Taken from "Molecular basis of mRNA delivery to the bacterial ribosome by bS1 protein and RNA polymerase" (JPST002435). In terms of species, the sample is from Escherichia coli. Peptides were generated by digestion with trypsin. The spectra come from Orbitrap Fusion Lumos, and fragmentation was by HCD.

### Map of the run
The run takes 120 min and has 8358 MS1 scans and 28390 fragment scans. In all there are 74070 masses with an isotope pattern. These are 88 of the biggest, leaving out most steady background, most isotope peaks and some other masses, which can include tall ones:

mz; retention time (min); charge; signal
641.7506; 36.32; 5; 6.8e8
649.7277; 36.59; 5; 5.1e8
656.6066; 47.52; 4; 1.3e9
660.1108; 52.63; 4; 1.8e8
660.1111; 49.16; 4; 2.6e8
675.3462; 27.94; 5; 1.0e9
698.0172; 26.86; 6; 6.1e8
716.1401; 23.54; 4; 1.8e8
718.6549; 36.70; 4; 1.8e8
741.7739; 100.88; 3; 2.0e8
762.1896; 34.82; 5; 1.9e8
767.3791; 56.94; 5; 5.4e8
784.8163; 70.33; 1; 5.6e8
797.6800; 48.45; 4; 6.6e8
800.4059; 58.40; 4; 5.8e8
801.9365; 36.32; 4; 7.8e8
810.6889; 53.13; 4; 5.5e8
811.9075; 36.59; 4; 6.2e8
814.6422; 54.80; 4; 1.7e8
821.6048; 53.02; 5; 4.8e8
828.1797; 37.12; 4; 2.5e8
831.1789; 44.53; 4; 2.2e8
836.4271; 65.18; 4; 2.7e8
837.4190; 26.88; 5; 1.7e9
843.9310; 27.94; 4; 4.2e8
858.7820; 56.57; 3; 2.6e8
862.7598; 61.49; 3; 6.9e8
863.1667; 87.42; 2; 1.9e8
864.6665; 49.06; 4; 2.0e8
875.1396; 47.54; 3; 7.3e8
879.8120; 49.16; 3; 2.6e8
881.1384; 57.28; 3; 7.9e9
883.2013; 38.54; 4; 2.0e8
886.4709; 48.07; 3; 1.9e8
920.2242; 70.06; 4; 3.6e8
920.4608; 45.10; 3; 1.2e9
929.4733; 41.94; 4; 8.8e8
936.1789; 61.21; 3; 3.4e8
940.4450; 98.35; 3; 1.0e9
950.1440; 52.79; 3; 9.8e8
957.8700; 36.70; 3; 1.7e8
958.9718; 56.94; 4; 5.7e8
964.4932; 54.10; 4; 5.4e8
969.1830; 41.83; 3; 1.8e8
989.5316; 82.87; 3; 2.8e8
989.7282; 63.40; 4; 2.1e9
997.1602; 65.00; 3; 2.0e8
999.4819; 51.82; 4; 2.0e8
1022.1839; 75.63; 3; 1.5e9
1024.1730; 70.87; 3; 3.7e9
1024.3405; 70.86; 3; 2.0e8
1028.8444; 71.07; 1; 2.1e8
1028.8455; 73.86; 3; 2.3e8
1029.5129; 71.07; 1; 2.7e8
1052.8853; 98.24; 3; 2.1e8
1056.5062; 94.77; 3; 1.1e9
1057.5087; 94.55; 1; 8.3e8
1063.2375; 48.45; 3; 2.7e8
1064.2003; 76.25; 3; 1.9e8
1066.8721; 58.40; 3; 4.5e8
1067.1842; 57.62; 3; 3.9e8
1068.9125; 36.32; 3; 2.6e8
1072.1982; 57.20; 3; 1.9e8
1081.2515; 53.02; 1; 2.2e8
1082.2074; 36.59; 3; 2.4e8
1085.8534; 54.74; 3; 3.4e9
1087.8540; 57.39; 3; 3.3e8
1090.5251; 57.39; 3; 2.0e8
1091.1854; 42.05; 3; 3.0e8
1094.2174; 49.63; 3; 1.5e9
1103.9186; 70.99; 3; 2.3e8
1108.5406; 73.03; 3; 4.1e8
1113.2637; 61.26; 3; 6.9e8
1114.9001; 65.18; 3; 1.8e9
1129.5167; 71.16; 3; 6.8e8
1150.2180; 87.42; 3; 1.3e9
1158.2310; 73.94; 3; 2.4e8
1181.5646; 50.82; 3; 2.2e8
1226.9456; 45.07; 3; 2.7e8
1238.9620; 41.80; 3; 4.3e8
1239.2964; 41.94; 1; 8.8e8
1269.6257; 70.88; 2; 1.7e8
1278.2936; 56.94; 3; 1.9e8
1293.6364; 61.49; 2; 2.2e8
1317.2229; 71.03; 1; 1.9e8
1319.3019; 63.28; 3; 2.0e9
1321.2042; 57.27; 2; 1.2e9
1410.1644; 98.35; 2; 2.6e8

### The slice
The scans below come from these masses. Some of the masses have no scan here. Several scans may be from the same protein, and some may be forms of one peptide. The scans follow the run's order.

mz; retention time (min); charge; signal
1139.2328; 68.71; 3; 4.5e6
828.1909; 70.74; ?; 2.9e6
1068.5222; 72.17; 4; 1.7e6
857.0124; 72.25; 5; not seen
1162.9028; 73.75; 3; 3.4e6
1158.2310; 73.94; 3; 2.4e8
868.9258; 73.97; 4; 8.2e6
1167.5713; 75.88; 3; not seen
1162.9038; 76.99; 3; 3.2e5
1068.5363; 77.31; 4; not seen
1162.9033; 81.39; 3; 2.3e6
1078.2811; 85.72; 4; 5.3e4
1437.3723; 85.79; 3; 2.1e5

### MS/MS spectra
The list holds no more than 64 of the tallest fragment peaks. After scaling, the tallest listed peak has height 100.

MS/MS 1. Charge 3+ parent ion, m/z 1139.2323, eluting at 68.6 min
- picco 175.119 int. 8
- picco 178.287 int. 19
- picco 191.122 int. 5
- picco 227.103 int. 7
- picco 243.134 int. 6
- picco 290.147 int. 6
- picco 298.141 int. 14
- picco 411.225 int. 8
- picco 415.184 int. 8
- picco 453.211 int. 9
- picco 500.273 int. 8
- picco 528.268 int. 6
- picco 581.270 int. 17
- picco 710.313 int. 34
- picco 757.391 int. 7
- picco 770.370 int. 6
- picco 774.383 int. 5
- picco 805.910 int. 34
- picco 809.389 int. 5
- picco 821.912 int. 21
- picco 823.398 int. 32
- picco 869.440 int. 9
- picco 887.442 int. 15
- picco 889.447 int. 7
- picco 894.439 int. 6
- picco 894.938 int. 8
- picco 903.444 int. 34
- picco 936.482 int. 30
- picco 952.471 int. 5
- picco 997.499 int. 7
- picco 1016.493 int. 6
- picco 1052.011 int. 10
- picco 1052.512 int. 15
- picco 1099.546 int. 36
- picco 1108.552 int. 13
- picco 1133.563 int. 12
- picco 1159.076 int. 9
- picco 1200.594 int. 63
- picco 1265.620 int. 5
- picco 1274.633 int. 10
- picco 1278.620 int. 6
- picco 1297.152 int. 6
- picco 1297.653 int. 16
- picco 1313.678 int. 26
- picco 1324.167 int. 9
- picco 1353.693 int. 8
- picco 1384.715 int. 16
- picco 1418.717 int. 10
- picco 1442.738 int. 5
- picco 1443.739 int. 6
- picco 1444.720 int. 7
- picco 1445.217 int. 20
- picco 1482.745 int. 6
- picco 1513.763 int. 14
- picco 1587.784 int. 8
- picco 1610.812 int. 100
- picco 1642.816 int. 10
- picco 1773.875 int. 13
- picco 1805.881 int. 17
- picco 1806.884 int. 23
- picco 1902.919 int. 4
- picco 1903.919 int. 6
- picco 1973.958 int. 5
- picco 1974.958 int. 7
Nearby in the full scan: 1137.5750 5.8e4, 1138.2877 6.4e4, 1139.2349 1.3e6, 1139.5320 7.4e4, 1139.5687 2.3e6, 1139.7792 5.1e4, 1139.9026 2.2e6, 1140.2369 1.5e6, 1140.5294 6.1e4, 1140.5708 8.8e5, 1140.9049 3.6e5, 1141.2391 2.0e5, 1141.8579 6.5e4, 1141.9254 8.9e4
Peptide call: RIEDGINQVQCSVAEYPEAITYLLEQYDR
Est. probability: 90%
Interpreted peaks:
- picco 175.119 int. 8 [y1]
- picco 178.287 int. 19 [?]
- picco 191.122 int. 5 [?]
- picco 227.103 int. 7 [internal PE]
- picco 243.134 int. 6 [internal IE]
- picco 290.147 int. 6 [y2]
- picco 298.141 int. 14 [internal PEA]
- picco 411.225 int. 8 [internal PEAI]
- picco 415.184 int. 8 [internal IEDG]
- picco 453.211 int. 9 [y3]
- picco 500.273 int. 8 [?]
- picco 528.268 int. 6 [?]
- picco 581.270 int. 17 [y4]
- picco 710.313 int. 34 [y5]
- picco 757.391 int. 7 [y12 2+]
- picco 770.370 int. 6 [?]
- picco 774.383 int. 5 [?]
- picco 805.910 int. 34 [y13 2+]
- picco 809.389 int. 5 [?]
- picco 821.912 int. 21 [?]
- picco 823.398 int. 32 [y6]
- picco 869.440 int. 9 [?]
- picco 887.442 int. 15 [y14 2+]
- picco 889.447 int. 7 [?]
- picco 894.439 int. 6 [?]
- picco 894.938 int. 8 [?]
- picco 903.444 int. 34 [?]
- picco 936.482 int. 30 [y7]
- picco 952.471 int. 5 [?]
- picco 997.499 int. 7 [?]
- picco 1016.493 int. 6 [?]
- picco 1052.011 int. 10 [?]
- picco 1052.512 int. 15 [?]
- picco 1099.546 int. 36 [y8]
- picco 1108.552 int. 13 [b20 2+]
- picco 1133.563 int. 12 [?]
- picco 1159.076 int. 9 [b21 2+]
- picco 1200.594 int. 63 [y9]
- picco 1265.620 int. 5 [?]
- picco 1274.633 int. 10 [?]
- picco 1278.620 int. 6 [?]
- picco 1297.152 int. 6 [?]
- picco 1297.653 int. 16 [?]
- picco 1313.678 int. 26 [y10]
- picco 1324.167 int. 9 [?]
- picco 1353.693 int. 8 [b24 2+]
- picco 1384.715 int. 16 [y11]
- picco 1418.717 int. 10 [?]
- picco 1442.738 int. 5 [?]
- picco 1443.739 int. 6 [?]
- picco 1444.720 int. 7 [?]
- picco 1445.217 int. 20 [?]
- picco 1482.745 int. 6 [?]
- picco 1513.763 int. 14 [b14]
- picco 1587.784 int. 8 [?]
- picco 1610.812 int. 100 [y13]
- picco 1642.816 int. 10 [?]
- picco 1773.875 int. 13 [y14]
- picco 1805.881 int. 17 [?]
- picco 1806.884 int. 23 [?]
- picco 1902.919 int. 4 [b17]
- picco 1903.919 int. 6 [b17 13C]
- picco 1973.958 int. 5 [y16]
- picco 1974.958 int. 7 [y16 13C]

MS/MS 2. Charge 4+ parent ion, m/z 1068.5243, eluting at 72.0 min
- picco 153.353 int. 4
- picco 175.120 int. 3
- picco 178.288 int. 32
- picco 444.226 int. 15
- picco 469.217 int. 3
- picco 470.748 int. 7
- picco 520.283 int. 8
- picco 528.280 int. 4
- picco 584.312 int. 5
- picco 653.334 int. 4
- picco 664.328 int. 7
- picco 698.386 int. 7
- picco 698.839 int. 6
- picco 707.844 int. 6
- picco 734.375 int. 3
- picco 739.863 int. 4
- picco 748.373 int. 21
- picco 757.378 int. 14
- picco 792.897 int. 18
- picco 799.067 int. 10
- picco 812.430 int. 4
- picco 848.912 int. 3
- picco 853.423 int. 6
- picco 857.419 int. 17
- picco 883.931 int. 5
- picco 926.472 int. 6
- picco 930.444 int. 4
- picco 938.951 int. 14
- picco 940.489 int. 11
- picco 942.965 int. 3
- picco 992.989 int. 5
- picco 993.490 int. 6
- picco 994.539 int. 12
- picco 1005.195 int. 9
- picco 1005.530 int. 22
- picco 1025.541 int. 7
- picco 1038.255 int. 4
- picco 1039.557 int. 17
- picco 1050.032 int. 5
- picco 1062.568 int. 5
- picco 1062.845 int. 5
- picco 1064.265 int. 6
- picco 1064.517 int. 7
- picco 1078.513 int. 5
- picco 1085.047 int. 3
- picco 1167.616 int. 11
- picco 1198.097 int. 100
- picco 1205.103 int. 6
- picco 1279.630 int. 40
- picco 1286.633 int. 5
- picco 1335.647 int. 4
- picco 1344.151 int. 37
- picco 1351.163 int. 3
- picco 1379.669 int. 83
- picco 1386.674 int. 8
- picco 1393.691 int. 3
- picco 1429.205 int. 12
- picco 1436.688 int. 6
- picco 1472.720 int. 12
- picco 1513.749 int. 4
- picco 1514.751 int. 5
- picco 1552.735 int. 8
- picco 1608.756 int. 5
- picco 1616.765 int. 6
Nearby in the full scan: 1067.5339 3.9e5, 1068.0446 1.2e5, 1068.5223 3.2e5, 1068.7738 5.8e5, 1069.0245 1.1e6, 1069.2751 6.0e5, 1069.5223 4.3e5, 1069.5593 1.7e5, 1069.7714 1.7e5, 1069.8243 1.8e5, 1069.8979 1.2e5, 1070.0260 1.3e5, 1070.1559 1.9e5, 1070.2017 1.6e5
Peptide call: RIE[Methyl]DGINQVQC[Carbamidomethyl]SVAEYPEAITYLLEQYDRVEAEEAR
Est. probability: 20%
Next best: R[Methyl]IEDGINQVQC[Carbamidomethyl]SVAEYPEAITYLLEQYDRVEAEEAR - 10%; RIED[Methyl]GINQVQC[Carbamidomethyl]SVAEYPEAITYLLEQYDRVEAEEAR - 10%; something unlisted - 60%
Interpreted peaks (first sequence):
- picco 153.353 int. 4 [?]
- picco 175.120 int. 3 [y1]
- picco 178.288 int. 32 [?]
- picco 444.226 int. 15 [?]
- picco 469.217 int. 3 [?]
- picco 470.748 int. 7 [b8 2+]
- picco 520.283 int. 8 [b9 2+]
- picco 528.280 int. 4 [b4]
- picco 584.312 int. 5 [b10 2+]
- picco 653.334 int. 4 [?]
- picco 664.328 int. 7 [b11 2+]
- picco 698.386 int. 7 [b6]
- picco 698.839 int. 6 [b12-H2O 2+]
- picco 707.844 int. 6 [b12 2+]
- picco 734.375 int. 3 [?]
- picco 739.863 int. 4 [?]
- picco 748.373 int. 21 [b13-H2O 2+]
- picco 757.378 int. 14 [b13 2+]
- picco 792.897 int. 18 [b14 2+]
- picco 799.067 int. 10 [y20 3+]
- picco 812.430 int. 4 [b7]
- picco 848.912 int. 3 [b15-NH3 2+]
- picco 853.423 int. 6 [y21 3+]
- picco 857.419 int. 17 [b15 2+]
- picco 883.931 int. 5 [?]
- picco 926.472 int. 6 [?]
- picco 930.444 int. 4 [b16-NH3 2+]
- picco 938.951 int. 14 [b16 2+]
- picco 940.489 int. 11 [b8]
- picco 942.965 int. 3 [?]
- picco 992.989 int. 5 [y16 2+]
- picco 993.490 int. 6 [y16 2+ 13C]
- picco 994.539 int. 12 [?]
- picco 1005.195 int. 9 [?]
- picco 1005.530 int. 22 [?]
- picco 1025.541 int. 7 [?]
- picco 1038.255 int. 4 [?]
- picco 1039.557 int. 17 [b9]
- picco 1050.032 int. 5 [?]
- picco 1062.568 int. 5 [?]
- picco 1062.845 int. 5 [?]
- picco 1064.265 int. 6 [precursor-NH3 4+]
- picco 1064.517 int. 7 [precursor-NH3 4+ 13C]
- picco 1078.513 int. 5 [b19-H2O 2+]
- picco 1085.047 int. 3 [y18 2+]
- picco 1167.616 int. 11 [b10]
- picco 1198.097 int. 100 [y20 2+]
- picco 1205.103 int. 6 [?]
- picco 1279.630 int. 40 [y21 2+]
- picco 1286.633 int. 5 [?]
- picco 1335.647 int. 4 [y22-NH3 2+]
- picco 1344.151 int. 37 [y22 2+]
- picco 1351.163 int. 3 [?]
- picco 1379.669 int. 83 [y23 2+]
- picco 1386.674 int. 8 [?]
- picco 1393.691 int. 3 [?]
- picco 1429.205 int. 12 [y24 2+]
- picco 1436.688 int. 6 [?]
- picco 1472.720 int. 12 [y25 2+]
- picco 1513.749 int. 4 [b13]
- picco 1514.751 int. 5 [b13 13C]
- picco 1552.735 int. 8 [y26 2+]
- picco 1608.756 int. 5 [?]
- picco 1616.765 int. 6 [y27 2+]

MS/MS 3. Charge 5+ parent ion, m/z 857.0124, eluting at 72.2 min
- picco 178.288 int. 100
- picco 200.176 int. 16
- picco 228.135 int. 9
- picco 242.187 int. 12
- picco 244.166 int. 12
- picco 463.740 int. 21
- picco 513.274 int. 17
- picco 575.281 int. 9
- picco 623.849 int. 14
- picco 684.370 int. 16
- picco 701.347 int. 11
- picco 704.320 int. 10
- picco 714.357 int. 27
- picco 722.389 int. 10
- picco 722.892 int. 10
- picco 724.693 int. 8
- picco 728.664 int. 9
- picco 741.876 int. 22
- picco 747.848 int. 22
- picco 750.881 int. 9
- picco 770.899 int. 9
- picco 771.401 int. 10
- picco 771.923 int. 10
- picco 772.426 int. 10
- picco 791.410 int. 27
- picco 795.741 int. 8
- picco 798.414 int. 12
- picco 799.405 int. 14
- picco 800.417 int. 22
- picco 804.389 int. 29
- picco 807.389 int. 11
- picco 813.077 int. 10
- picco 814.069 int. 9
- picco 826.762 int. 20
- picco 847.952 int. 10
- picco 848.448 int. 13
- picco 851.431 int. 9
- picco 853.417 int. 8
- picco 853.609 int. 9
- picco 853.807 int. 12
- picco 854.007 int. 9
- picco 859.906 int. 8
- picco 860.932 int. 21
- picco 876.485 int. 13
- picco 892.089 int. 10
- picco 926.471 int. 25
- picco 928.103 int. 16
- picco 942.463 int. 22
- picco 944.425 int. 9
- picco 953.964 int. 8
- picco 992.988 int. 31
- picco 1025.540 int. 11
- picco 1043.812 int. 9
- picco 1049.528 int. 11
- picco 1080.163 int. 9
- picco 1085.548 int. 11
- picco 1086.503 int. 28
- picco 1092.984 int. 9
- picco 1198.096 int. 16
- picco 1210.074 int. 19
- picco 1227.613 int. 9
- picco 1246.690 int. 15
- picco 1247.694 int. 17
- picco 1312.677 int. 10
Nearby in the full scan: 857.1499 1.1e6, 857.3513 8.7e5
Peptide call: RIEDGINQVQC[Carbamidomethyl]SVAEYPEAITYLLEQYDRVEAEEAR and an aluminium ion in place of three protons (+23.958 Da), position not fixed by the fragments
Est. probability: 40%
Next best: something unlisted - 60%
Interpreted peaks:
- picco 178.288 int. 100 [?]
- picco 200.176 int. 16 [?]
- picco 228.135 int. 9 [?]
- picco 242.187 int. 12 [?]
- picco 244.166 int. 12 [?]
- picco 463.740 int. 21 [b8 2+]
- picco 513.274 int. 17 [b9 2+]
- picco 575.281 int. 9 [y5]
- picco 623.849 int. 14 [?]
- picco 684.370 int. 16 [b6]
- picco 701.347 int. 11 [?]
- picco 704.320 int. 10 [y6]
- picco 714.357 int. 27 [?]
- picco 722.389 int. 10 [?]
- picco 722.892 int. 10 [?]
- picco 724.693 int. 8 [?]
- picco 728.664 int. 9 [?]
- picco 741.876 int. 22 [?]
- picco 747.848 int. 22 [y12 2+]
- picco 750.881 int. 9 [?]
- picco 770.899 int. 9 [?]
- picco 771.401 int. 10 [?]
- picco 771.923 int. 10 [?]
- picco 772.426 int. 10 [?]
- picco 791.410 int. 27 [?]
- picco 795.741 int. 8 [?]
- picco 798.414 int. 12 [b7]
- picco 799.405 int. 14 [?]
- picco 800.417 int. 22 [?]
- picco 804.389 int. 29 [y13 2+]
- picco 807.389 int. 11 [?]
- picco 813.077 int. 10 [?]
- picco 814.069 int. 9 [?]
- picco 826.762 int. 20 [?]
- picco 847.952 int. 10 [?]
- picco 848.448 int. 13 [?]
- picco 851.431 int. 9 [?]
- picco 853.417 int. 8 [y21 3+]
- picco 853.609 int. 9 [precursor-NH3 5+]
- picco 853.807 int. 12 [precursor-NH3 5+ 13C]
- picco 854.007 int. 9 [precursor-NH3 5+ 13C2]
- picco 859.906 int. 8 [?]
- picco 860.932 int. 21 [y14 2+]
- picco 876.485 int. 13 [?]
- picco 892.089 int. 10 [?]
- picco 926.471 int. 25 [b8]
- picco 928.103 int. 16 [y23 3+]
- picco 942.463 int. 22 [y15 2+]
- picco 944.425 int. 9 [?]
- picco 953.964 int. 8 [?]
- picco 992.988 int. 31 [y16 2+]
- picco 1025.540 int. 11 [b9]
- picco 1043.812 int. 9 [?]
- picco 1049.528 int. 11 [y17 2+]
- picco 1080.163 int. 9 [?]
- picco 1085.548 int. 11 [?]
- picco 1086.503 int. 28 [?]
- picco 1092.984 int. 9 [?]
- picco 1198.096 int. 16 [y20 2+]
- picco 1210.074 int. 19 [?]
- picco 1227.613 int. 9 [?]
- picco 1246.690 int. 15 [?]
- picco 1247.694 int. 17 [?]
- picco 1312.677 int. 10 [?]

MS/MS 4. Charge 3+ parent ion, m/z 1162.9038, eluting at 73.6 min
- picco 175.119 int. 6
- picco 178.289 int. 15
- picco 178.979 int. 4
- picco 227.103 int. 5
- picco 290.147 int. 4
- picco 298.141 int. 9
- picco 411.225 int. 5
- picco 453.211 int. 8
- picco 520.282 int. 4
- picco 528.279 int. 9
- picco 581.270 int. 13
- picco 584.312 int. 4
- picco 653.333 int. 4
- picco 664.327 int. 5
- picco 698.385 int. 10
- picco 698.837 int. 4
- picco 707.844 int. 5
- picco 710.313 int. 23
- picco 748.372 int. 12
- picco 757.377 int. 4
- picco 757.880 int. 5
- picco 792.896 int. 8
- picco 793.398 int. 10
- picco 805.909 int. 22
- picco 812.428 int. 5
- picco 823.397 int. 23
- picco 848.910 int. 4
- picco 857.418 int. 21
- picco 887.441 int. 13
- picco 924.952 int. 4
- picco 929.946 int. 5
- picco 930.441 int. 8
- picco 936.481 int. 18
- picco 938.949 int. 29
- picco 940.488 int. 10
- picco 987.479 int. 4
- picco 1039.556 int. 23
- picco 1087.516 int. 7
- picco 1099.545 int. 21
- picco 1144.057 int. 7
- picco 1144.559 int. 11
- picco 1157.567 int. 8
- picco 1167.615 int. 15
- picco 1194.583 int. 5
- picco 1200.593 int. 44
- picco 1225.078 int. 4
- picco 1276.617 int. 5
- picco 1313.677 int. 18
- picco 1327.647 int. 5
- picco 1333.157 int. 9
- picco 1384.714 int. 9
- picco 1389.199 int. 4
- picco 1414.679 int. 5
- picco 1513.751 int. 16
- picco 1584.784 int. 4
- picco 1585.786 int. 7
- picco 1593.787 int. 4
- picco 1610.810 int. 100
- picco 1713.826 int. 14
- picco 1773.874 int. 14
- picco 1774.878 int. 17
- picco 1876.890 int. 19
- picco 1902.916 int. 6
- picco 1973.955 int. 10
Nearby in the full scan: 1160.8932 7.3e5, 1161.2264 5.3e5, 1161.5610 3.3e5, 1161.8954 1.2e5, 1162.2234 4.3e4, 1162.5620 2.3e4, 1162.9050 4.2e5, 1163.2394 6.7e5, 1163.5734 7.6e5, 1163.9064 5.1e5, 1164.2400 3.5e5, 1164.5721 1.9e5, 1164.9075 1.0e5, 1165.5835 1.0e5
Peptide call: RIE[Methyl]DGINQVQC[Carbamidomethyl]SVAEYPEAITYLLEQYDR
Est. probability: 45%
Next best: R[Methyl]IEDGINQVQC[Carbamidomethyl]SVAEYPEAITYLLEQYDR - 20%; RIED[Methyl]GINQVQC[Carbamidomethyl]SVAEYPEAITYLLEQYDR - 20%
Interpreted peaks (first sequence):
- picco 175.119 int. 6 [y1]
- picco 178.289 int. 15 [?]
- picco 178.979 int. 4 [?]
- picco 227.103 int. 5 [internal PE]
- picco 290.147 int. 4 [y2]
- picco 298.141 int. 9 [internal PEA]
- picco 411.225 int. 5 [internal PEAI]
- picco 453.211 int. 8 [y3]
- picco 520.282 int. 4 [b9 2+]
- picco 528.279 int. 9 [b4]
- picco 581.270 int. 13 [y4]
- picco 584.312 int. 4 [b10 2+]
- picco 653.333 int. 4 [?]
- picco 664.327 int. 5 [b11 2+]
- picco 698.385 int. 10 [b6]
- picco 698.837 int. 4 [b12-H2O 2+]
- picco 707.844 int. 5 [b12 2+]
- picco 710.313 int. 23 [y5]
- picco 748.372 int. 12 [b13-H2O 2+]
- picco 757.377 int. 4 [b13 2+]
- picco 757.880 int. 5 [b13 2+ 13C]
- picco 792.896 int. 8 [b14 2+]
- picco 793.398 int. 10 [b14 2+ 13C]
- picco 805.909 int. 22 [y13 2+]
- picco 812.428 int. 5 [b7]
- picco 823.397 int. 23 [y6]
- picco 848.910 int. 4 [b15-NH3 2+]
- picco 857.418 int. 21 [b15 2+]
- picco 887.441 int. 13 [y14 2+]
- picco 924.952 int. 4 [?]
- picco 929.946 int. 5 [b16-H2O 2+]
- picco 930.441 int. 8 [b16-NH3 2+]
- picco 936.481 int. 18 [y7]
- picco 938.949 int. 29 [b16 2+]
- picco 940.488 int. 10 [b8]
- picco 987.479 int. 4 [b17 2+]
- picco 1039.556 int. 23 [b9]
- picco 1087.516 int. 7 [b19 2+]
- picco 1099.545 int. 21 [y8]
- picco 1144.057 int. 7 [b20 2+]
- picco 1144.559 int. 11 [b20 2+ 13C]
- picco 1157.567 int. 8 [?]
- picco 1167.615 int. 15 [b10]
- picco 1194.583 int. 5 [b21 2+]
- picco 1200.593 int. 44 [y9]
- picco 1225.078 int. 4 [?]
- picco 1276.617 int. 5 [?]
- picco 1313.677 int. 18 [y10]
- picco 1327.647 int. 5 [b11]
- picco 1333.157 int. 9 [?]
- picco 1384.714 int. 9 [y11]
- picco 1389.199 int. 4 [b24 2+]
- picco 1414.679 int. 5 [b12]
- picco 1513.751 int. 16 [b13]
- picco 1584.784 int. 4 [b14]
- picco 1585.786 int. 7 [b14 13C]
- picco 1593.787 int. 4 [y13-NH3]
- picco 1610.810 int. 100 [y13]
- picco 1713.826 int. 14 [b15]
- picco 1773.874 int. 14 [y14]
- picco 1774.878 int. 17 [y14 13C]
- picco 1876.890 int. 19 [b16]
- picco 1902.916 int. 6 [y15]
- picco 1973.955 int. 10 [b17]

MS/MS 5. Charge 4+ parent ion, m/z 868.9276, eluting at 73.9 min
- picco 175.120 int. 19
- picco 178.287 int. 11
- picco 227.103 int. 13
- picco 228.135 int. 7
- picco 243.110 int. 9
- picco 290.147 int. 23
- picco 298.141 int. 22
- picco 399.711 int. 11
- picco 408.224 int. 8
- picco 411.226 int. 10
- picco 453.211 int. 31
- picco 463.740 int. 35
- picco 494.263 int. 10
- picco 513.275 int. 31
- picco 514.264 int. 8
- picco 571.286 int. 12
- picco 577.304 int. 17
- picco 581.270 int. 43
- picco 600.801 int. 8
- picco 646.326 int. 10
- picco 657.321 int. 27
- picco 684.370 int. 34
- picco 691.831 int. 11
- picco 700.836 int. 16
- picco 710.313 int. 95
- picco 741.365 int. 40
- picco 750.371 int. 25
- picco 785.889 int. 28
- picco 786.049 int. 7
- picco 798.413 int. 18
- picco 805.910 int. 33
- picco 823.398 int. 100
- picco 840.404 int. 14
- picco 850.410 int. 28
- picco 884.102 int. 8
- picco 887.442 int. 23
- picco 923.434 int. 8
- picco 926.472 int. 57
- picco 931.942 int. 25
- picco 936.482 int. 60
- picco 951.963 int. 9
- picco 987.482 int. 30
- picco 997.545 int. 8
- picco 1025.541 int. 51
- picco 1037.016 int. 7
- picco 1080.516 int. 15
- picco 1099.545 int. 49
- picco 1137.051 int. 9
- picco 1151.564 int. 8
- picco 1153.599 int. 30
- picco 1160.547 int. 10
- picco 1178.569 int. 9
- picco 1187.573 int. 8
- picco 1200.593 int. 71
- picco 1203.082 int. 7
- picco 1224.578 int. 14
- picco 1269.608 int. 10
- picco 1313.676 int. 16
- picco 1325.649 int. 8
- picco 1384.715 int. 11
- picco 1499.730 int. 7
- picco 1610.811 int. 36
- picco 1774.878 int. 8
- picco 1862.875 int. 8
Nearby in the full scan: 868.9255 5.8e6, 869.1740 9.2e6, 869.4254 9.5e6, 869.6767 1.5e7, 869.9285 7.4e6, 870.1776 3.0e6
Relative to scan 1, this peptide measures about 57.01 Da heavier. The peaks in common include scan 1's y7, y8, y9, y10, y11, y13, y13 2+ and y14 2+. Shifted by that mass, divided by the ion's charge: that scan's b20 2+ to 1137.051, b21 2+ to 1187.573.
Peptide call: RIEDGINQVQC[Carbamidomethyl]SVAEYPEAITYLLEQYDR
Est. probability: 99%
Interpreted peaks:
- picco 175.120 int. 19 [y1]
- picco 178.287 int. 11 [?]
- picco 227.103 int. 13 [internal PE]
- picco 228.135 int. 7 [internal IN]
- picco 243.110 int. 9 [internal NQ]
- picco 290.147 int. 23 [y2]
- picco 298.141 int. 22 [internal PEA]
- picco 399.711 int. 11 [b7 2+]
- picco 408.224 int. 8 [?]
- picco 411.226 int. 10 [internal PEAI]
- picco 453.211 int. 31 [y3]
- picco 463.740 int. 35 [b8 2+]
- picco 494.263 int. 10 [?]
- picco 513.275 int. 31 [b9 2+]
- picco 514.264 int. 8 [b4]
- picco 571.286 int. 12 [b5]
- picco 577.304 int. 17 [b10 2+]
- picco 581.270 int. 43 [y4]
- picco 600.801 int. 8 [y9 2+]
- picco 646.326 int. 10 [?]
- picco 657.321 int. 27 [b11 2+]
- picco 684.370 int. 34 [b6]
- picco 691.831 int. 11 [b12-H2O 2+]
- picco 700.836 int. 16 [b12 2+]
- picco 710.313 int. 95 [y5]
- picco 741.365 int. 40 [b13-H2O 2+]
- picco 750.371 int. 25 [b13 2+]
- picco 785.889 int. 28 [b14 2+]
- picco 786.049 int. 7 [?]
- picco 798.413 int. 18 [b7]
- picco 805.910 int. 33 [y13 2+]
- picco 823.398 int. 100 [y6]
- picco 840.404 int. 14 [?]
- picco 850.410 int. 28 [b15 2+]
- picco 884.102 int. 8 [?]
- picco 887.442 int. 23 [y14 2+]
- picco 923.434 int. 8 [b16-NH3 2+]
- picco 926.472 int. 57 [b8]
- picco 931.942 int. 25 [b16 2+]
- picco 936.482 int. 60 [y7]
- picco 951.963 int. 9 [y15 2+]
- picco 987.482 int. 30 [y16 2+]
- picco 997.545 int. 8 [a9]
- picco 1025.541 int. 51 [b9]
- picco 1037.016 int. 7 [y17 2+]
- picco 1080.516 int. 15 [b19 2+]
- picco 1099.545 int. 49 [y8]
- picco 1137.051 int. 9 [b20 2+]
- picco 1151.564 int. 8 [?]
- picco 1153.599 int. 30 [b10]
- picco 1160.547 int. 10 [y19 2+]
- picco 1178.569 int. 9 [b21-H2O 2+]
- picco 1187.573 int. 8 [b21 2+]
- picco 1200.593 int. 71 [y9]
- picco 1203.082 int. 7 [?]
- picco 1224.578 int. 14 [y20 2+]
- picco 1269.608 int. 10 [?]
- picco 1313.676 int. 16 [y10]
- picco 1325.649 int. 8 [b23 2+]
- picco 1384.715 int. 11 [y11]
- picco 1499.730 int. 7 [b13]
- picco 1610.811 int. 36 [y13]
- picco 1774.878 int. 8 [?]
- picco 1862.875 int. 8 [b16]

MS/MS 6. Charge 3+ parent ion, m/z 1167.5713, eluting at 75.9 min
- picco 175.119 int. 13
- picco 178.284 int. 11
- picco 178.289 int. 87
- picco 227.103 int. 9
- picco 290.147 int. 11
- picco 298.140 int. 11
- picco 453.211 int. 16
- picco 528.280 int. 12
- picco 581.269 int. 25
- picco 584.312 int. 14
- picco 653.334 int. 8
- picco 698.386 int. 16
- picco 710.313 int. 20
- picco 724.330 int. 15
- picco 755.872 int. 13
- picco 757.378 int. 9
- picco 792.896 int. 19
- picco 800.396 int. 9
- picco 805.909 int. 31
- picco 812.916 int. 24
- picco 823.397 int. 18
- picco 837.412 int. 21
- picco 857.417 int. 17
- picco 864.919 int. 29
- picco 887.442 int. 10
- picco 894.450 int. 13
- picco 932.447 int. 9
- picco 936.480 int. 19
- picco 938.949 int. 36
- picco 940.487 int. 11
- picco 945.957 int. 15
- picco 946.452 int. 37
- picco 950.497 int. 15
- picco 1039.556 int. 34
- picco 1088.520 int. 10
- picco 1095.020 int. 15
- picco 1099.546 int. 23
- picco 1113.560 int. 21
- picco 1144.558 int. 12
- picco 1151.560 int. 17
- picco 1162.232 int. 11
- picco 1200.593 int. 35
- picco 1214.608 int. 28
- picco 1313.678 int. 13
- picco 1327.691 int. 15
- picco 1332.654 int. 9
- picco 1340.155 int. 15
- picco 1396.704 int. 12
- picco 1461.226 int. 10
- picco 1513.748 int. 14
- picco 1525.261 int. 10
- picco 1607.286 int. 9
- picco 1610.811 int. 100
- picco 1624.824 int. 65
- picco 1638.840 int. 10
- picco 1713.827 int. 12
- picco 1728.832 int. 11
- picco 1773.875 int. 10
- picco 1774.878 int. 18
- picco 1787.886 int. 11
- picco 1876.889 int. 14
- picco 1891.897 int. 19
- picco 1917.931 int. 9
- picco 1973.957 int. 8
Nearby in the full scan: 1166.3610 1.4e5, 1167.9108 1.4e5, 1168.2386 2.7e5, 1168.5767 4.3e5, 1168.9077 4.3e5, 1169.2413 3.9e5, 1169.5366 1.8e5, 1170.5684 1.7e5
Peptide call: RIE[Methyl]DGINQVQC[Carbamidomethyl]SVAEYPEAITYLLE[Methyl]QYDR
Est. probability: 25%
Next best: RIE[Methyl]DGINQVQC[Carbamidomethyl]SVAEYPE[Methyl]AITYLLEQYDR - 20%; R[Methyl]IEDGINQVQC[Carbamidomethyl]SVAEYPEAITYLLE[Methyl]QYDR - 15%; RIED[Methyl]GINQVQC[Carbamidomethyl]SVAEYPEAITYLLE[Methyl]QYDR - 10%; something unlisted - 30%
Interpreted peaks (first sequence):
- picco 175.119 int. 13 [y1]
- picco 178.284 int. 11 [?]
- picco 178.289 int. 87 [?]
- picco 227.103 int. 9 [internal PE]
- picco 290.147 int. 11 [y2]
- picco 298.140 int. 11 [internal PEA]
- picco 453.211 int. 16 [y3]
- picco 528.280 int. 12 [b4]
- picco 581.269 int. 25 [y4]
- picco 584.312 int. 14 [b10 2+]
- picco 653.334 int. 8 [?]
- picco 698.386 int. 16 [b6]
- picco 710.313 int. 20 [?]
- picco 724.330 int. 15 [y5]
- picco 755.872 int. 13 [y12-NH3 2+]
- picco 757.378 int. 9 [b13 2+]
- picco 792.896 int. 19 [b14 2+]
- picco 800.396 int. 9 [?]
- picco 805.909 int. 31 [?]
- picco 812.916 int. 24 [y13 2+]
- picco 823.397 int. 18 [?]
- picco 837.412 int. 21 [y6]
- picco 857.417 int. 17 [b15 2+]
- picco 864.919 int. 29 [?]
- picco 887.442 int. 10 [?]
- picco 894.450 int. 13 [y14 2+]
- picco 932.447 int. 9 [?]
- picco 936.480 int. 19 [?]
- picco 938.949 int. 36 [b16 2+]
- picco 940.487 int. 11 [b8]
- picco 945.957 int. 15 [?]
- picco 946.452 int. 37 [?]
- picco 950.497 int. 15 [y7]
- picco 1039.556 int. 34 [b9]
- picco 1088.520 int. 10 [?]
- picco 1095.020 int. 15 [?]
- picco 1099.546 int. 23 [?]
- picco 1113.560 int. 21 [y8]
- picco 1144.558 int. 12 [?]
- picco 1151.560 int. 17 [?]
- picco 1162.232 int. 11 [?]
- picco 1200.593 int. 35 [?]
- picco 1214.608 int. 28 [y9]
- picco 1313.678 int. 13 [?]
- picco 1327.691 int. 15 [y10]
- picco 1332.654 int. 9 [b23 2+]
- picco 1340.155 int. 15 [?]
- picco 1396.704 int. 12 [?]
- picco 1461.226 int. 10 [?]
- picco 1513.748 int. 14 [b13]
- picco 1525.261 int. 10 [?]
- picco 1607.286 int. 9 [?]
- picco 1610.811 int. 100 [?]
- picco 1624.824 int. 65 [y13]
- picco 1638.840 int. 10 [?]
- picco 1713.827 int. 12 [b15]
- picco 1728.832 int. 11 [?]
- picco 1773.875 int. 10 [?]
- picco 1774.878 int. 18 [?]
- picco 1787.886 int. 11 [y14]
- picco 1876.889 int. 14 [b16]
- picco 1891.897 int. 19 [?]
- picco 1917.931 int. 9 [?]
- picco 1973.957 int. 8 [b17]

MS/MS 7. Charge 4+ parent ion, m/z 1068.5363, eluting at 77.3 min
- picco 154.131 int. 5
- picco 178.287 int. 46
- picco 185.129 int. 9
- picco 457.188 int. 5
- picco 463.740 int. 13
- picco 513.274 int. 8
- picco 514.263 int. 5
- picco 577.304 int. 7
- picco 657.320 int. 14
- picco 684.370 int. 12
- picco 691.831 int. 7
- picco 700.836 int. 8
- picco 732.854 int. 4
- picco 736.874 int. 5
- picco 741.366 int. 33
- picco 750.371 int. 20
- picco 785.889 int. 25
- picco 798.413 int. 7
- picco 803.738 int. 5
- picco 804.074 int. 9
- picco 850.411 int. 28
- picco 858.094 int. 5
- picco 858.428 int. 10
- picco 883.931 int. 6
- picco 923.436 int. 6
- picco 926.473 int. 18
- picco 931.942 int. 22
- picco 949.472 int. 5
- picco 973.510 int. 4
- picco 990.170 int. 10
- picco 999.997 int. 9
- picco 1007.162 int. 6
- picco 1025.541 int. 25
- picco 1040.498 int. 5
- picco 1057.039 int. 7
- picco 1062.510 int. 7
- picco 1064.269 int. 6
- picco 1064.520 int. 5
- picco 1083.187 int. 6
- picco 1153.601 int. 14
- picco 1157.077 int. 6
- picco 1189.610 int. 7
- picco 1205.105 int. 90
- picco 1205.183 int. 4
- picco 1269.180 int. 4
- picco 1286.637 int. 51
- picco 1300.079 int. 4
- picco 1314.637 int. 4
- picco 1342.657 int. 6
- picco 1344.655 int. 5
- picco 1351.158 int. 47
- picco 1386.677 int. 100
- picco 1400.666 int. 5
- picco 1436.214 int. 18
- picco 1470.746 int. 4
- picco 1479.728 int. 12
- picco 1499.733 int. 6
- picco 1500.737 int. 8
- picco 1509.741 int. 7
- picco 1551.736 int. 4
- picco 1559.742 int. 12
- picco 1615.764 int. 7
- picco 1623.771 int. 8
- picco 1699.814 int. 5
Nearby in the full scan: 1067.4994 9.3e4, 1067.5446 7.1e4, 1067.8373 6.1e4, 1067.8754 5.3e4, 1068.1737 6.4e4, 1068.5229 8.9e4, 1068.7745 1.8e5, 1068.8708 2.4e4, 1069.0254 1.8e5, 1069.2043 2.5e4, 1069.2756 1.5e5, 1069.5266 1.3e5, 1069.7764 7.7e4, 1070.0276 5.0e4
Peptide call: RIEDGINQVQC[Carbamidomethyl]SVAEYPEAITYLLEQYDRVEAE[Methyl]EAR
Est. probability: 10%
Next best: RIEDGINQVQC[Carbamidomethyl]SVAEYPEAITYLLEQYDRVE[Methyl]AEEAR - 10%; RIEDGINQVQC[Carbamidomethyl]SVAEYPEAITYLLEQYDRVEAEE[Methyl]AR - 10%; RIEDGINQVQC[Carbamidomethyl]SVAEYPEAITYLLEQYDR[Methyl]VEAEEAR - 5%; something unlisted - 65%
Interpreted peaks (first sequence):
- picco 154.131 int. 5 [?]
- picco 178.287 int. 46 [?]
- picco 185.129 int. 9 [internal AI]
- picco 457.188 int. 5 [?]
- picco 463.740 int. 13 [b8 2+]
- picco 513.274 int. 8 [b9 2+]
- picco 514.263 int. 5 [b4]
- picco 577.304 int. 7 [b10 2+]
- picco 657.320 int. 14 [b11 2+]
- picco 684.370 int. 12 [b6]
- picco 691.831 int. 7 [b12-H2O 2+]
- picco 700.836 int. 8 [b12 2+]
- picco 732.854 int. 4 [?]
- picco 736.874 int. 5 [?]
- picco 741.366 int. 33 [b13-H2O 2+]
- picco 750.371 int. 20 [b13 2+]
- picco 785.889 int. 25 [b14 2+]
- picco 798.413 int. 7 [b7]
- picco 803.738 int. 5 [y20 3+]
- picco 804.074 int. 9 [y20 3+ 13C]
- picco 850.411 int. 28 [b15 2+]
- picco 858.094 int. 5 [y21 3+]
- picco 858.428 int. 10 [y21 3+ 13C]
- picco 883.931 int. 6 [?]
- picco 923.436 int. 6 [b16-NH3 2+]
- picco 926.473 int. 18 [b8]
- picco 931.942 int. 22 [b16 2+]
- picco 949.472 int. 5 [y15 2+]
- picco 973.510 int. 4 [y8]
- picco 990.170 int. 10 [?]
- picco 999.997 int. 9 [y16 2+]
- picco 1007.162 int. 6 [?]
- picco 1025.541 int. 25 [b9]
- picco 1040.498 int. 5 [?]
- picco 1057.039 int. 7 [?]
- picco 1062.510 int. 7 [?]
- picco 1064.269 int. 6 [precursor-NH3 4+]
- picco 1064.520 int. 5 [precursor-NH3 4+ 13C]
- picco 1083.187 int. 6 [?]
- picco 1153.601 int. 14 [b10]
- picco 1157.077 int. 6 [?]
- picco 1189.610 int. 7 [?]
- picco 1205.105 int. 90 [y20 2+]
- picco 1205.183 int. 4 [?]
- picco 1269.180 int. 4 [?]
- picco 1286.637 int. 51 [y21 2+]
- picco 1300.079 int. 4 [?]
- picco 1314.637 int. 4 [?]
- picco 1342.657 int. 6 [b34 3+]
- picco 1344.655 int. 5 [?]
- picco 1351.158 int. 47 [y22 2+]
- picco 1386.677 int. 100 [y23 2+]
- picco 1400.666 int. 5 [b12]
- picco 1436.214 int. 18 [y24 2+]
- picco 1470.746 int. 4 [?]
- picco 1479.728 int. 12 [y25 2+]
- picco 1499.733 int. 6 [b13]
- picco 1500.737 int. 8 [b13 13C]
- picco 1509.741 int. 7 [?]
- picco 1551.736 int. 4 [?]
- picco 1559.742 int. 12 [y26 2+]
- picco 1615.764 int. 7 [?]
- picco 1623.771 int. 8 [y27 2+]
- picco 1699.814 int. 5 [b15]

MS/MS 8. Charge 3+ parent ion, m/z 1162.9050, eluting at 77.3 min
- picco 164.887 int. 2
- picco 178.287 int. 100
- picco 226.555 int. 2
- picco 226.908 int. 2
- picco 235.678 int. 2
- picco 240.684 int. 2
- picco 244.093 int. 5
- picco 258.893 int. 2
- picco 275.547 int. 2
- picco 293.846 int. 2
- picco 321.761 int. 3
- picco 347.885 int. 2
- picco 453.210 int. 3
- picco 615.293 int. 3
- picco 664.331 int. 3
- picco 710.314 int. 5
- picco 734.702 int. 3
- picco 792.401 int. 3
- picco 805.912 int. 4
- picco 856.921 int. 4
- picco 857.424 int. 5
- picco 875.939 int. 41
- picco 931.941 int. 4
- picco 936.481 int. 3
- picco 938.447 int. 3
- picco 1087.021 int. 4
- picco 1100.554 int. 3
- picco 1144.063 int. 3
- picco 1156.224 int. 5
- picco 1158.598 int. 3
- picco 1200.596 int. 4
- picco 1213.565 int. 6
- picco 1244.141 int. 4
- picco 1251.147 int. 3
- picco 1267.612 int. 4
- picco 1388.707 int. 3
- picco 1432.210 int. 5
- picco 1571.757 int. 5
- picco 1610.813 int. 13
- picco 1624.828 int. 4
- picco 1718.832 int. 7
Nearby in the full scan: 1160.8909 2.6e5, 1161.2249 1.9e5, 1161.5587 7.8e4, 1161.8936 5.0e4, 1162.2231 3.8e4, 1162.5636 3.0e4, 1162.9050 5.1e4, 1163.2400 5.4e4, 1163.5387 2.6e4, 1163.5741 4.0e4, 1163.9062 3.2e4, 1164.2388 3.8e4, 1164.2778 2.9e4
Peptide call: RIE[Methyl]DGINQVQC[Carbamidomethyl]SVAEYPEAITYLLEQYDR
Est. probability: 20%
Next best: R[Methyl]IEDGINQVQC[Carbamidomethyl]SVAEYPEAITYLLEQYDR - 10%; RIED[Methyl]GINQVQC[Carbamidomethyl]SVAEYPEAITYLLEQYDR - 10%; something unlisted - 60%
Interpreted peaks (first sequence):
- picco 164.887 int. 2 [?]
- picco 178.287 int. 100 [?]
- picco 226.555 int. 2 [?]
- picco 226.908 int. 2 [?]
- picco 235.678 int. 2 [?]
- picco 240.684 int. 2 [?]
- picco 244.093 int. 5 [?]
- picco 258.893 int. 2 [?]
- picco 275.547 int. 2 [?]
- picco 293.846 int. 2 [?]
- picco 321.761 int. 3 [?]
- picco 347.885 int. 2 [?]
- picco 453.210 int. 3 [y3]
- picco 615.293 int. 3 [?]
- picco 664.331 int. 3 [b11 2+]
- picco 710.314 int. 5 [y5]
- picco 734.702 int. 3 [?]
- picco 792.401 int. 3 [?]
- picco 805.912 int. 4 [y13 2+]
- picco 856.921 int. 4 [?]
- picco 857.424 int. 5 [b15 2+]
- picco 875.939 int. 41 [?]
- picco 931.941 int. 4 [?]
- picco 936.481 int. 3 [y7]
- picco 938.447 int. 3 [?]
- picco 1087.021 int. 4 [?]
- picco 1100.554 int. 3 [?]
- picco 1144.063 int. 3 [b20 2+]
- picco 1156.224 int. 5 [?]
- picco 1158.598 int. 3 [?]
- picco 1200.596 int. 4 [y9]
- picco 1213.565 int. 6 [?]
- picco 1244.141 int. 4 [?]
- picco 1251.147 int. 3 [?]
- picco 1267.612 int. 4 [b22-NH3 2+]
- picco 1388.707 int. 3 [?]
- picco 1432.210 int. 5 [?]
- picco 1571.757 int. 5 [?]
- picco 1610.813 int. 13 [y13]
- picco 1624.828 int. 4 [?]
- picco 1718.832 int. 7 [?]

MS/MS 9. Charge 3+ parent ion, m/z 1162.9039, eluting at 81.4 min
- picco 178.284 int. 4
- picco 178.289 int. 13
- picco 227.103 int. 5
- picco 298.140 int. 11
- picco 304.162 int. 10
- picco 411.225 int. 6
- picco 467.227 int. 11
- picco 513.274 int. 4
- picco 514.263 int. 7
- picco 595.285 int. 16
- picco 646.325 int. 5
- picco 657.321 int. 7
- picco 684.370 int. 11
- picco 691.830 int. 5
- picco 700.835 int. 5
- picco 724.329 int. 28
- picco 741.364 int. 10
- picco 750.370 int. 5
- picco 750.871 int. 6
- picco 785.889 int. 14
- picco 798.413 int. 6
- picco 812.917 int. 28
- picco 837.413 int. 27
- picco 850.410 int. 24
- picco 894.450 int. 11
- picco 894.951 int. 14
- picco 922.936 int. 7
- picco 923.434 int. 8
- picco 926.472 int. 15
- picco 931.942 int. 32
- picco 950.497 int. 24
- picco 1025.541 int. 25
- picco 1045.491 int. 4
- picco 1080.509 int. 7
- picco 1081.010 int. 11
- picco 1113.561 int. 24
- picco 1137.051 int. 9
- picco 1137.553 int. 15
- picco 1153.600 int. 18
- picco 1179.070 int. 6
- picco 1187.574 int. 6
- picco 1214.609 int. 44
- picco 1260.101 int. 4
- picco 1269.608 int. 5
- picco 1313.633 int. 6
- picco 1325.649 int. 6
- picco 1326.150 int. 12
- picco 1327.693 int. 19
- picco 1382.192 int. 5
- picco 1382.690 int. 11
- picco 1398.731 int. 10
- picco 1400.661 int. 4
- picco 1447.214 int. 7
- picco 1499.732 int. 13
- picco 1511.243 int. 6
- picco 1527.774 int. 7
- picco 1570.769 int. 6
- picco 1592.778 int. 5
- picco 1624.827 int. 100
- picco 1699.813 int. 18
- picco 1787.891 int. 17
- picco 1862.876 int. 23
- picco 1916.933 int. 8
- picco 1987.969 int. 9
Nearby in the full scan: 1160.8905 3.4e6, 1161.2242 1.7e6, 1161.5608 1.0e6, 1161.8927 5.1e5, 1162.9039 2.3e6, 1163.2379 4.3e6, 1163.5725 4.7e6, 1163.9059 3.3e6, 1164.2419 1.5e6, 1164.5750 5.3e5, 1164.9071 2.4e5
Peptide call: no confident match

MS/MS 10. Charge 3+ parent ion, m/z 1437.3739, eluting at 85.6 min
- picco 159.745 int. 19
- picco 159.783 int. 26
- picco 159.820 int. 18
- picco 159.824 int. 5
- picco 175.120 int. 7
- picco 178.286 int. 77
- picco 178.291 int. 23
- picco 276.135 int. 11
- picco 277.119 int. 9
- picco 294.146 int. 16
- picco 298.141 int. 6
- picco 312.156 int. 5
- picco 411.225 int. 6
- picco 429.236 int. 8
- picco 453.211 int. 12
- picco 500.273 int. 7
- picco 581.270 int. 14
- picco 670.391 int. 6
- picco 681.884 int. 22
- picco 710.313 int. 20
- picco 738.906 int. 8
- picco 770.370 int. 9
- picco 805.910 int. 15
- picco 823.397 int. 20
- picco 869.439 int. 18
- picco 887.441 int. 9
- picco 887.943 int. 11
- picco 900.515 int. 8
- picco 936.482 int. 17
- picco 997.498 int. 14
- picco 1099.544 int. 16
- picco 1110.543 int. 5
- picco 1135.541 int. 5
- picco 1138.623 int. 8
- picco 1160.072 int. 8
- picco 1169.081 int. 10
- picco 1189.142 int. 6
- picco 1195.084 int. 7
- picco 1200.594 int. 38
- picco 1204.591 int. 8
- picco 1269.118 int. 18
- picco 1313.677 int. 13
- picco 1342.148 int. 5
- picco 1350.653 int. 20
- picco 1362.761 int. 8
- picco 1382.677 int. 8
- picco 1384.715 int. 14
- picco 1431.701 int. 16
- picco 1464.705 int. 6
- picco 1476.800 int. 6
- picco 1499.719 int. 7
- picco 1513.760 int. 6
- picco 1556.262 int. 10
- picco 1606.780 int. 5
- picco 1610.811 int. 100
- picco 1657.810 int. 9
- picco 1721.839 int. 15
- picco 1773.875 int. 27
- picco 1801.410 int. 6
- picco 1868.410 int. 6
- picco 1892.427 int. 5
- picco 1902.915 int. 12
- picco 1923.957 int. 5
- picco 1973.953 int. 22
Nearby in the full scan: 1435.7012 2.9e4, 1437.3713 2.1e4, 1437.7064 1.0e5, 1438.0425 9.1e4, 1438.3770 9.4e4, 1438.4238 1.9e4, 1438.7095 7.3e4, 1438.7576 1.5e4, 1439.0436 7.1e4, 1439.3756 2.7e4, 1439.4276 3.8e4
Peptide call: EGEID[Dehydrated]IAKRIEDGINQVQC[Carbamidomethyl]SVAEYPEAITYLLEQYDR
Est. probability: 5%
Next best: EGEIDIAKRIED[Dehydrated]GINQVQC[Carbamidomethyl]SVAEYPEAITYLLEQYDR - 5%; EGEIDIAKRIEDGINQVQC[Carbamidomethyl]S[Dehydrated]VAEYPEAITYLLEQYDR - 5%; E[Dehydrated]GEIDIAKRIEDGINQVQC[Carbamidomethyl]SVAEYPEAITYLLEQYDR - 5%; something unlisted - 80%
Interpreted peaks (first sequence):
- picco 159.745 int. 19 [?]
- picco 159.783 int. 26 [?]
- picco 159.820 int. 18 [?]
- picco 159.824 int. 5 [?]
- picco 175.120 int. 7 [y1]
- picco 178.286 int. 77 [?]
- picco 178.291 int. 23 [?]
- picco 276.135 int. 11 [?]
- picco 277.119 int. 9 [?]
- picco 294.146 int. 16 [?]
- picco 298.141 int. 6 [internal PEA]
- picco 312.156 int. 5 [?]
- picco 411.225 int. 6 [internal PEAI]
- picco 429.236 int. 8 [?]
- picco 453.211 int. 12 [y3]
- picco 500.273 int. 7 [?]
- picco 581.270 int. 14 [y4]
- picco 670.391 int. 6 [?]
- picco 681.884 int. 22 [?]
- picco 710.313 int. 20 [y5]
- picco 738.906 int. 8 [?]
- picco 770.370 int. 9 [?]
- picco 805.910 int. 15 [y13 2+]
- picco 823.397 int. 20 [y6]
- picco 869.439 int. 18 [?]
- picco 887.441 int. 9 [y14 2+]
- picco 887.943 int. 11 [y14 2+ 13C]
- picco 900.515 int. 8 [?]
- picco 936.482 int. 17 [y7]
- picco 997.498 int. 14 [?]
- picco 1099.544 int. 16 [y8]
- picco 1110.543 int. 5 [b20-H2O 2+]
- picco 1135.541 int. 5 [?]
- picco 1138.623 int. 8 [?]
- picco 1160.072 int. 8 [b21-H2O 2+]
- picco 1169.081 int. 10 [b21 2+]
- picco 1189.142 int. 6 [?]
- picco 1195.084 int. 7 [?]
- picco 1200.594 int. 38 [y9]
- picco 1204.591 int. 8 [b22 2+]
- picco 1269.118 int. 18 [b23 2+]
- picco 1313.677 int. 13 [y10]
- picco 1342.148 int. 5 [b24-NH3 2+]
- picco 1350.653 int. 20 [b24 2+]
- picco 1362.761 int. 8 [?]
- picco 1382.677 int. 8 [?]
- picco 1384.715 int. 14 [y11]
- picco 1431.701 int. 16 [precursor-NH3 3+]
- picco 1464.705 int. 6 [?]
- picco 1476.800 int. 6 [?]
- picco 1499.719 int. 7 [?]
- picco 1513.760 int. 6 [y12]
- picco 1556.262 int. 10 [?]
- picco 1606.780 int. 5 [?]
- picco 1610.811 int. 100 [y13]
- picco 1657.810 int. 9 [?]
- picco 1721.839 int. 15 [?]
- picco 1773.875 int. 27 [y14]
- picco 1801.410 int. 6 [?]
- picco 1868.410 int. 6 [?]
- picco 1892.427 int. 5 [?]
- picco 1902.915 int. 12 [y15]
- picco 1923.957 int. 5 [?]
- picco 1973.953 int. 22 [y16]

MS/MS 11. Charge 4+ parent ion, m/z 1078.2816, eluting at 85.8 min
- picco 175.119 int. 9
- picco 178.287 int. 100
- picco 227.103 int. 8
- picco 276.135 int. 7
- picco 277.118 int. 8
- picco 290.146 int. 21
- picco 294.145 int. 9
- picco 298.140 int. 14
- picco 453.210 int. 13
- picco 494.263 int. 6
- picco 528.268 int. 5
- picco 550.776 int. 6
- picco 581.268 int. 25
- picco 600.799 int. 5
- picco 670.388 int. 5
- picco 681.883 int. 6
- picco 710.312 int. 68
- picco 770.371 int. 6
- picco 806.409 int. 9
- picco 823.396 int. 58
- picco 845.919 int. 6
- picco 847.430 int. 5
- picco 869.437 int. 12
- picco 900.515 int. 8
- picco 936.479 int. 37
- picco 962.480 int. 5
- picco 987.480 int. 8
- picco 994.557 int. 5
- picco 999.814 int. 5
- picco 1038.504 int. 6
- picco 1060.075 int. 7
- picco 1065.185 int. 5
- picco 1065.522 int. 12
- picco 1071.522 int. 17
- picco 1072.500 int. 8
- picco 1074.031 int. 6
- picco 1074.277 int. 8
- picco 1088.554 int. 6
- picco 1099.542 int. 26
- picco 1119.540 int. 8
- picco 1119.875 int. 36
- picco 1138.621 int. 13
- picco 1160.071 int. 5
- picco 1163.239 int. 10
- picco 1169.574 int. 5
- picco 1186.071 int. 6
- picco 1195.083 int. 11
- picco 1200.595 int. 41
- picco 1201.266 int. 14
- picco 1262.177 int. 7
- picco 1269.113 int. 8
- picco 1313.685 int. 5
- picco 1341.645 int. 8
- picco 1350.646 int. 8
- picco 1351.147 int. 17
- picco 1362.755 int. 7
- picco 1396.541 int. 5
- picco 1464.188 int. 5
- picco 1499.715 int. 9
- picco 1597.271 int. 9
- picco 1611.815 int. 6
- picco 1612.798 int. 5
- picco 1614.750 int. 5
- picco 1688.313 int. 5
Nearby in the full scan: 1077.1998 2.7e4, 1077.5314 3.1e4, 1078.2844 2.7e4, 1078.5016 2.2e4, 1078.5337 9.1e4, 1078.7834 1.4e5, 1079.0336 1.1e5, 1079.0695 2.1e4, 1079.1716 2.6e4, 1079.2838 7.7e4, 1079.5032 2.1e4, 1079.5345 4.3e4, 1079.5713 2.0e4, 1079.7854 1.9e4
Peptide call: EGEIDIAKRIEDGINQVQC[Carbamidomethyl]S[Dehydrated]VAEYPEAITYLLEQYDR
Est. probability: 15%
Next best: EGEID[Dehydrated]IAKRIEDGINQVQC[Carbamidomethyl]SVAEYPEAITYLLEQYDR - 5%; EGEIDIAKRIED[Dehydrated]GINQVQC[Carbamidomethyl]SVAEYPEAITYLLEQYDR - 5%; something unlisted - 75%
Interpreted peaks (first sequence):
- picco 175.119 int. 9 [y1]
- picco 178.287 int. 100 [?]
- picco 227.103 int. 8 [internal PE]
- picco 276.135 int. 7 [?]
- picco 277.118 int. 8 [?]
- picco 290.146 int. 21 [y2]
- picco 294.145 int. 9 [?]
- picco 298.140 int. 14 [internal PEA]
- picco 453.210 int. 13 [y3]
- picco 494.263 int. 6 [?]
- picco 528.268 int. 5 [?]
- picco 550.776 int. 6 [?]
- picco 581.268 int. 25 [y4]
- picco 600.799 int. 5 [y9 2+]
- picco 670.388 int. 5 [?]
- picco 681.883 int. 6 [?]
- picco 710.312 int. 68 [y5]
- picco 770.371 int. 6 [?]
- picco 806.409 int. 9 [?]
- picco 823.396 int. 58 [y6]
- picco 845.919 int. 6 [?]
- picco 847.430 int. 5 [?]
- picco 869.437 int. 12 [?]
- picco 900.515 int. 8 [?]
- picco 936.479 int. 37 [y7]
- picco 962.480 int. 5 [?]
- picco 987.480 int. 8 [y16 2+]
- picco 994.557 int. 5 [?]
- picco 999.814 int. 5 [b27 3+]
- picco 1038.504 int. 6 [?]
- picco 1060.075 int. 7 [?]
- picco 1065.185 int. 5 [?]
- picco 1065.522 int. 12 [?]
- picco 1071.522 int. 17 [y18 2+]
- picco 1072.500 int. 8 [?]
- picco 1074.031 int. 6 [precursor-NH3 4+]
- picco 1074.277 int. 8 [precursor-NH3 4+ 13C]
- picco 1088.554 int. 6 [?]
- picco 1099.542 int. 26 [y8]
- picco 1119.540 int. 8 [b20 2+]
- picco 1119.875 int. 36 [?]
- picco 1138.621 int. 13 [?]
- picco 1160.071 int. 5 [b21-H2O 2+]
- picco 1163.239 int. 10 [b31 3+]
- picco 1169.574 int. 5 [?]
- picco 1186.071 int. 6 [?]
- picco 1195.083 int. 11 [?]
- picco 1200.595 int. 41 [y9]
- picco 1201.266 int. 14 [?]
- picco 1262.177 int. 7 [?]
- picco 1269.113 int. 8 [b23 2+]
- picco 1313.685 int. 5 [y10]
- picco 1341.645 int. 8 [b24-H2O 2+]
- picco 1350.646 int. 8 [b24 2+]
- picco 1351.147 int. 17 [b24 2+ 13C]
- picco 1362.755 int. 7 [?]
- picco 1396.541 int. 5 [?]
- picco 1464.188 int. 5 [?]
- picco 1499.715 int. 9 [?]
- picco 1597.271 int. 9 [b29-H2O 2+]
- picco 1611.815 int. 6 [?]
- picco 1612.798 int. 5 [?]
- picco 1614.750 int. 5 [?]
- picco 1688.313 int. 5 [?]

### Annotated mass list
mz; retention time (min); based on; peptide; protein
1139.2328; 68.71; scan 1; RIEDGINQVQCSVAEYPEAITYLLEQYDR; rpoD
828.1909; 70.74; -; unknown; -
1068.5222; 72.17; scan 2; RIE[Methyl]DGINQVQC[Carbamidomethyl]SVAEYPEAITYLLEQYDRVEAEEAR (only a guess); rpoD, if the peptide is right
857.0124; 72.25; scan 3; RIEDGINQVQC[Carbamidomethyl]SVAEYPEAITYLLEQYDRVEAEEAR with an aluminium ion in place of three protons (+23.958 Da) (unlocalised) (only a guess); rpoD, if the peptide is right
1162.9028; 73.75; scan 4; RIE[Methyl]DGINQVQC[Carbamidomethyl]SVAEYPEAITYLLEQYDR (site uncertain); rpoD
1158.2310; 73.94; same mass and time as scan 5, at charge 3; RIEDGINQVQC[Carbamidomethyl]SVAEYPEAITYLLEQYDR; rpoD
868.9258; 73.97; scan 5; RIEDGINQVQC[Carbamidomethyl]SVAEYPEAITYLLEQYDR; rpoD
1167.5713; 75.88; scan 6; RIE[Methyl]DGINQVQC[Carbamidomethyl]SVAEYPEAITYLLE[Methyl]QYDR (only a guess); rpoD, if the peptide is right
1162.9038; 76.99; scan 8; RIE[Methyl]DGINQVQC[Carbamidomethyl]SVAEYPEAITYLLEQYDR (only a guess); rpoD, if the peptide is right
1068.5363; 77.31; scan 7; RIEDGINQVQC[Carbamidomethyl]SVAEYPEAITYLLEQYDRVEAE[Methyl]EAR (only a guess); rpoD, if the peptide is right
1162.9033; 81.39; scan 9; unknown; -
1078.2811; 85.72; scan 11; EGEIDIAKRIEDGINQVQC[Carbamidomethyl]S[Dehydrated]VAEYPEAITYLLEQYDR (only a guess); rpoD, if the peptide is right
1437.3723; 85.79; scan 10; EGEID[Dehydrated]IAKRIEDGINQVQC[Carbamidomethyl]SVAEYPEAITYLLEQYDR (only a guess); rpoD, if the peptide is right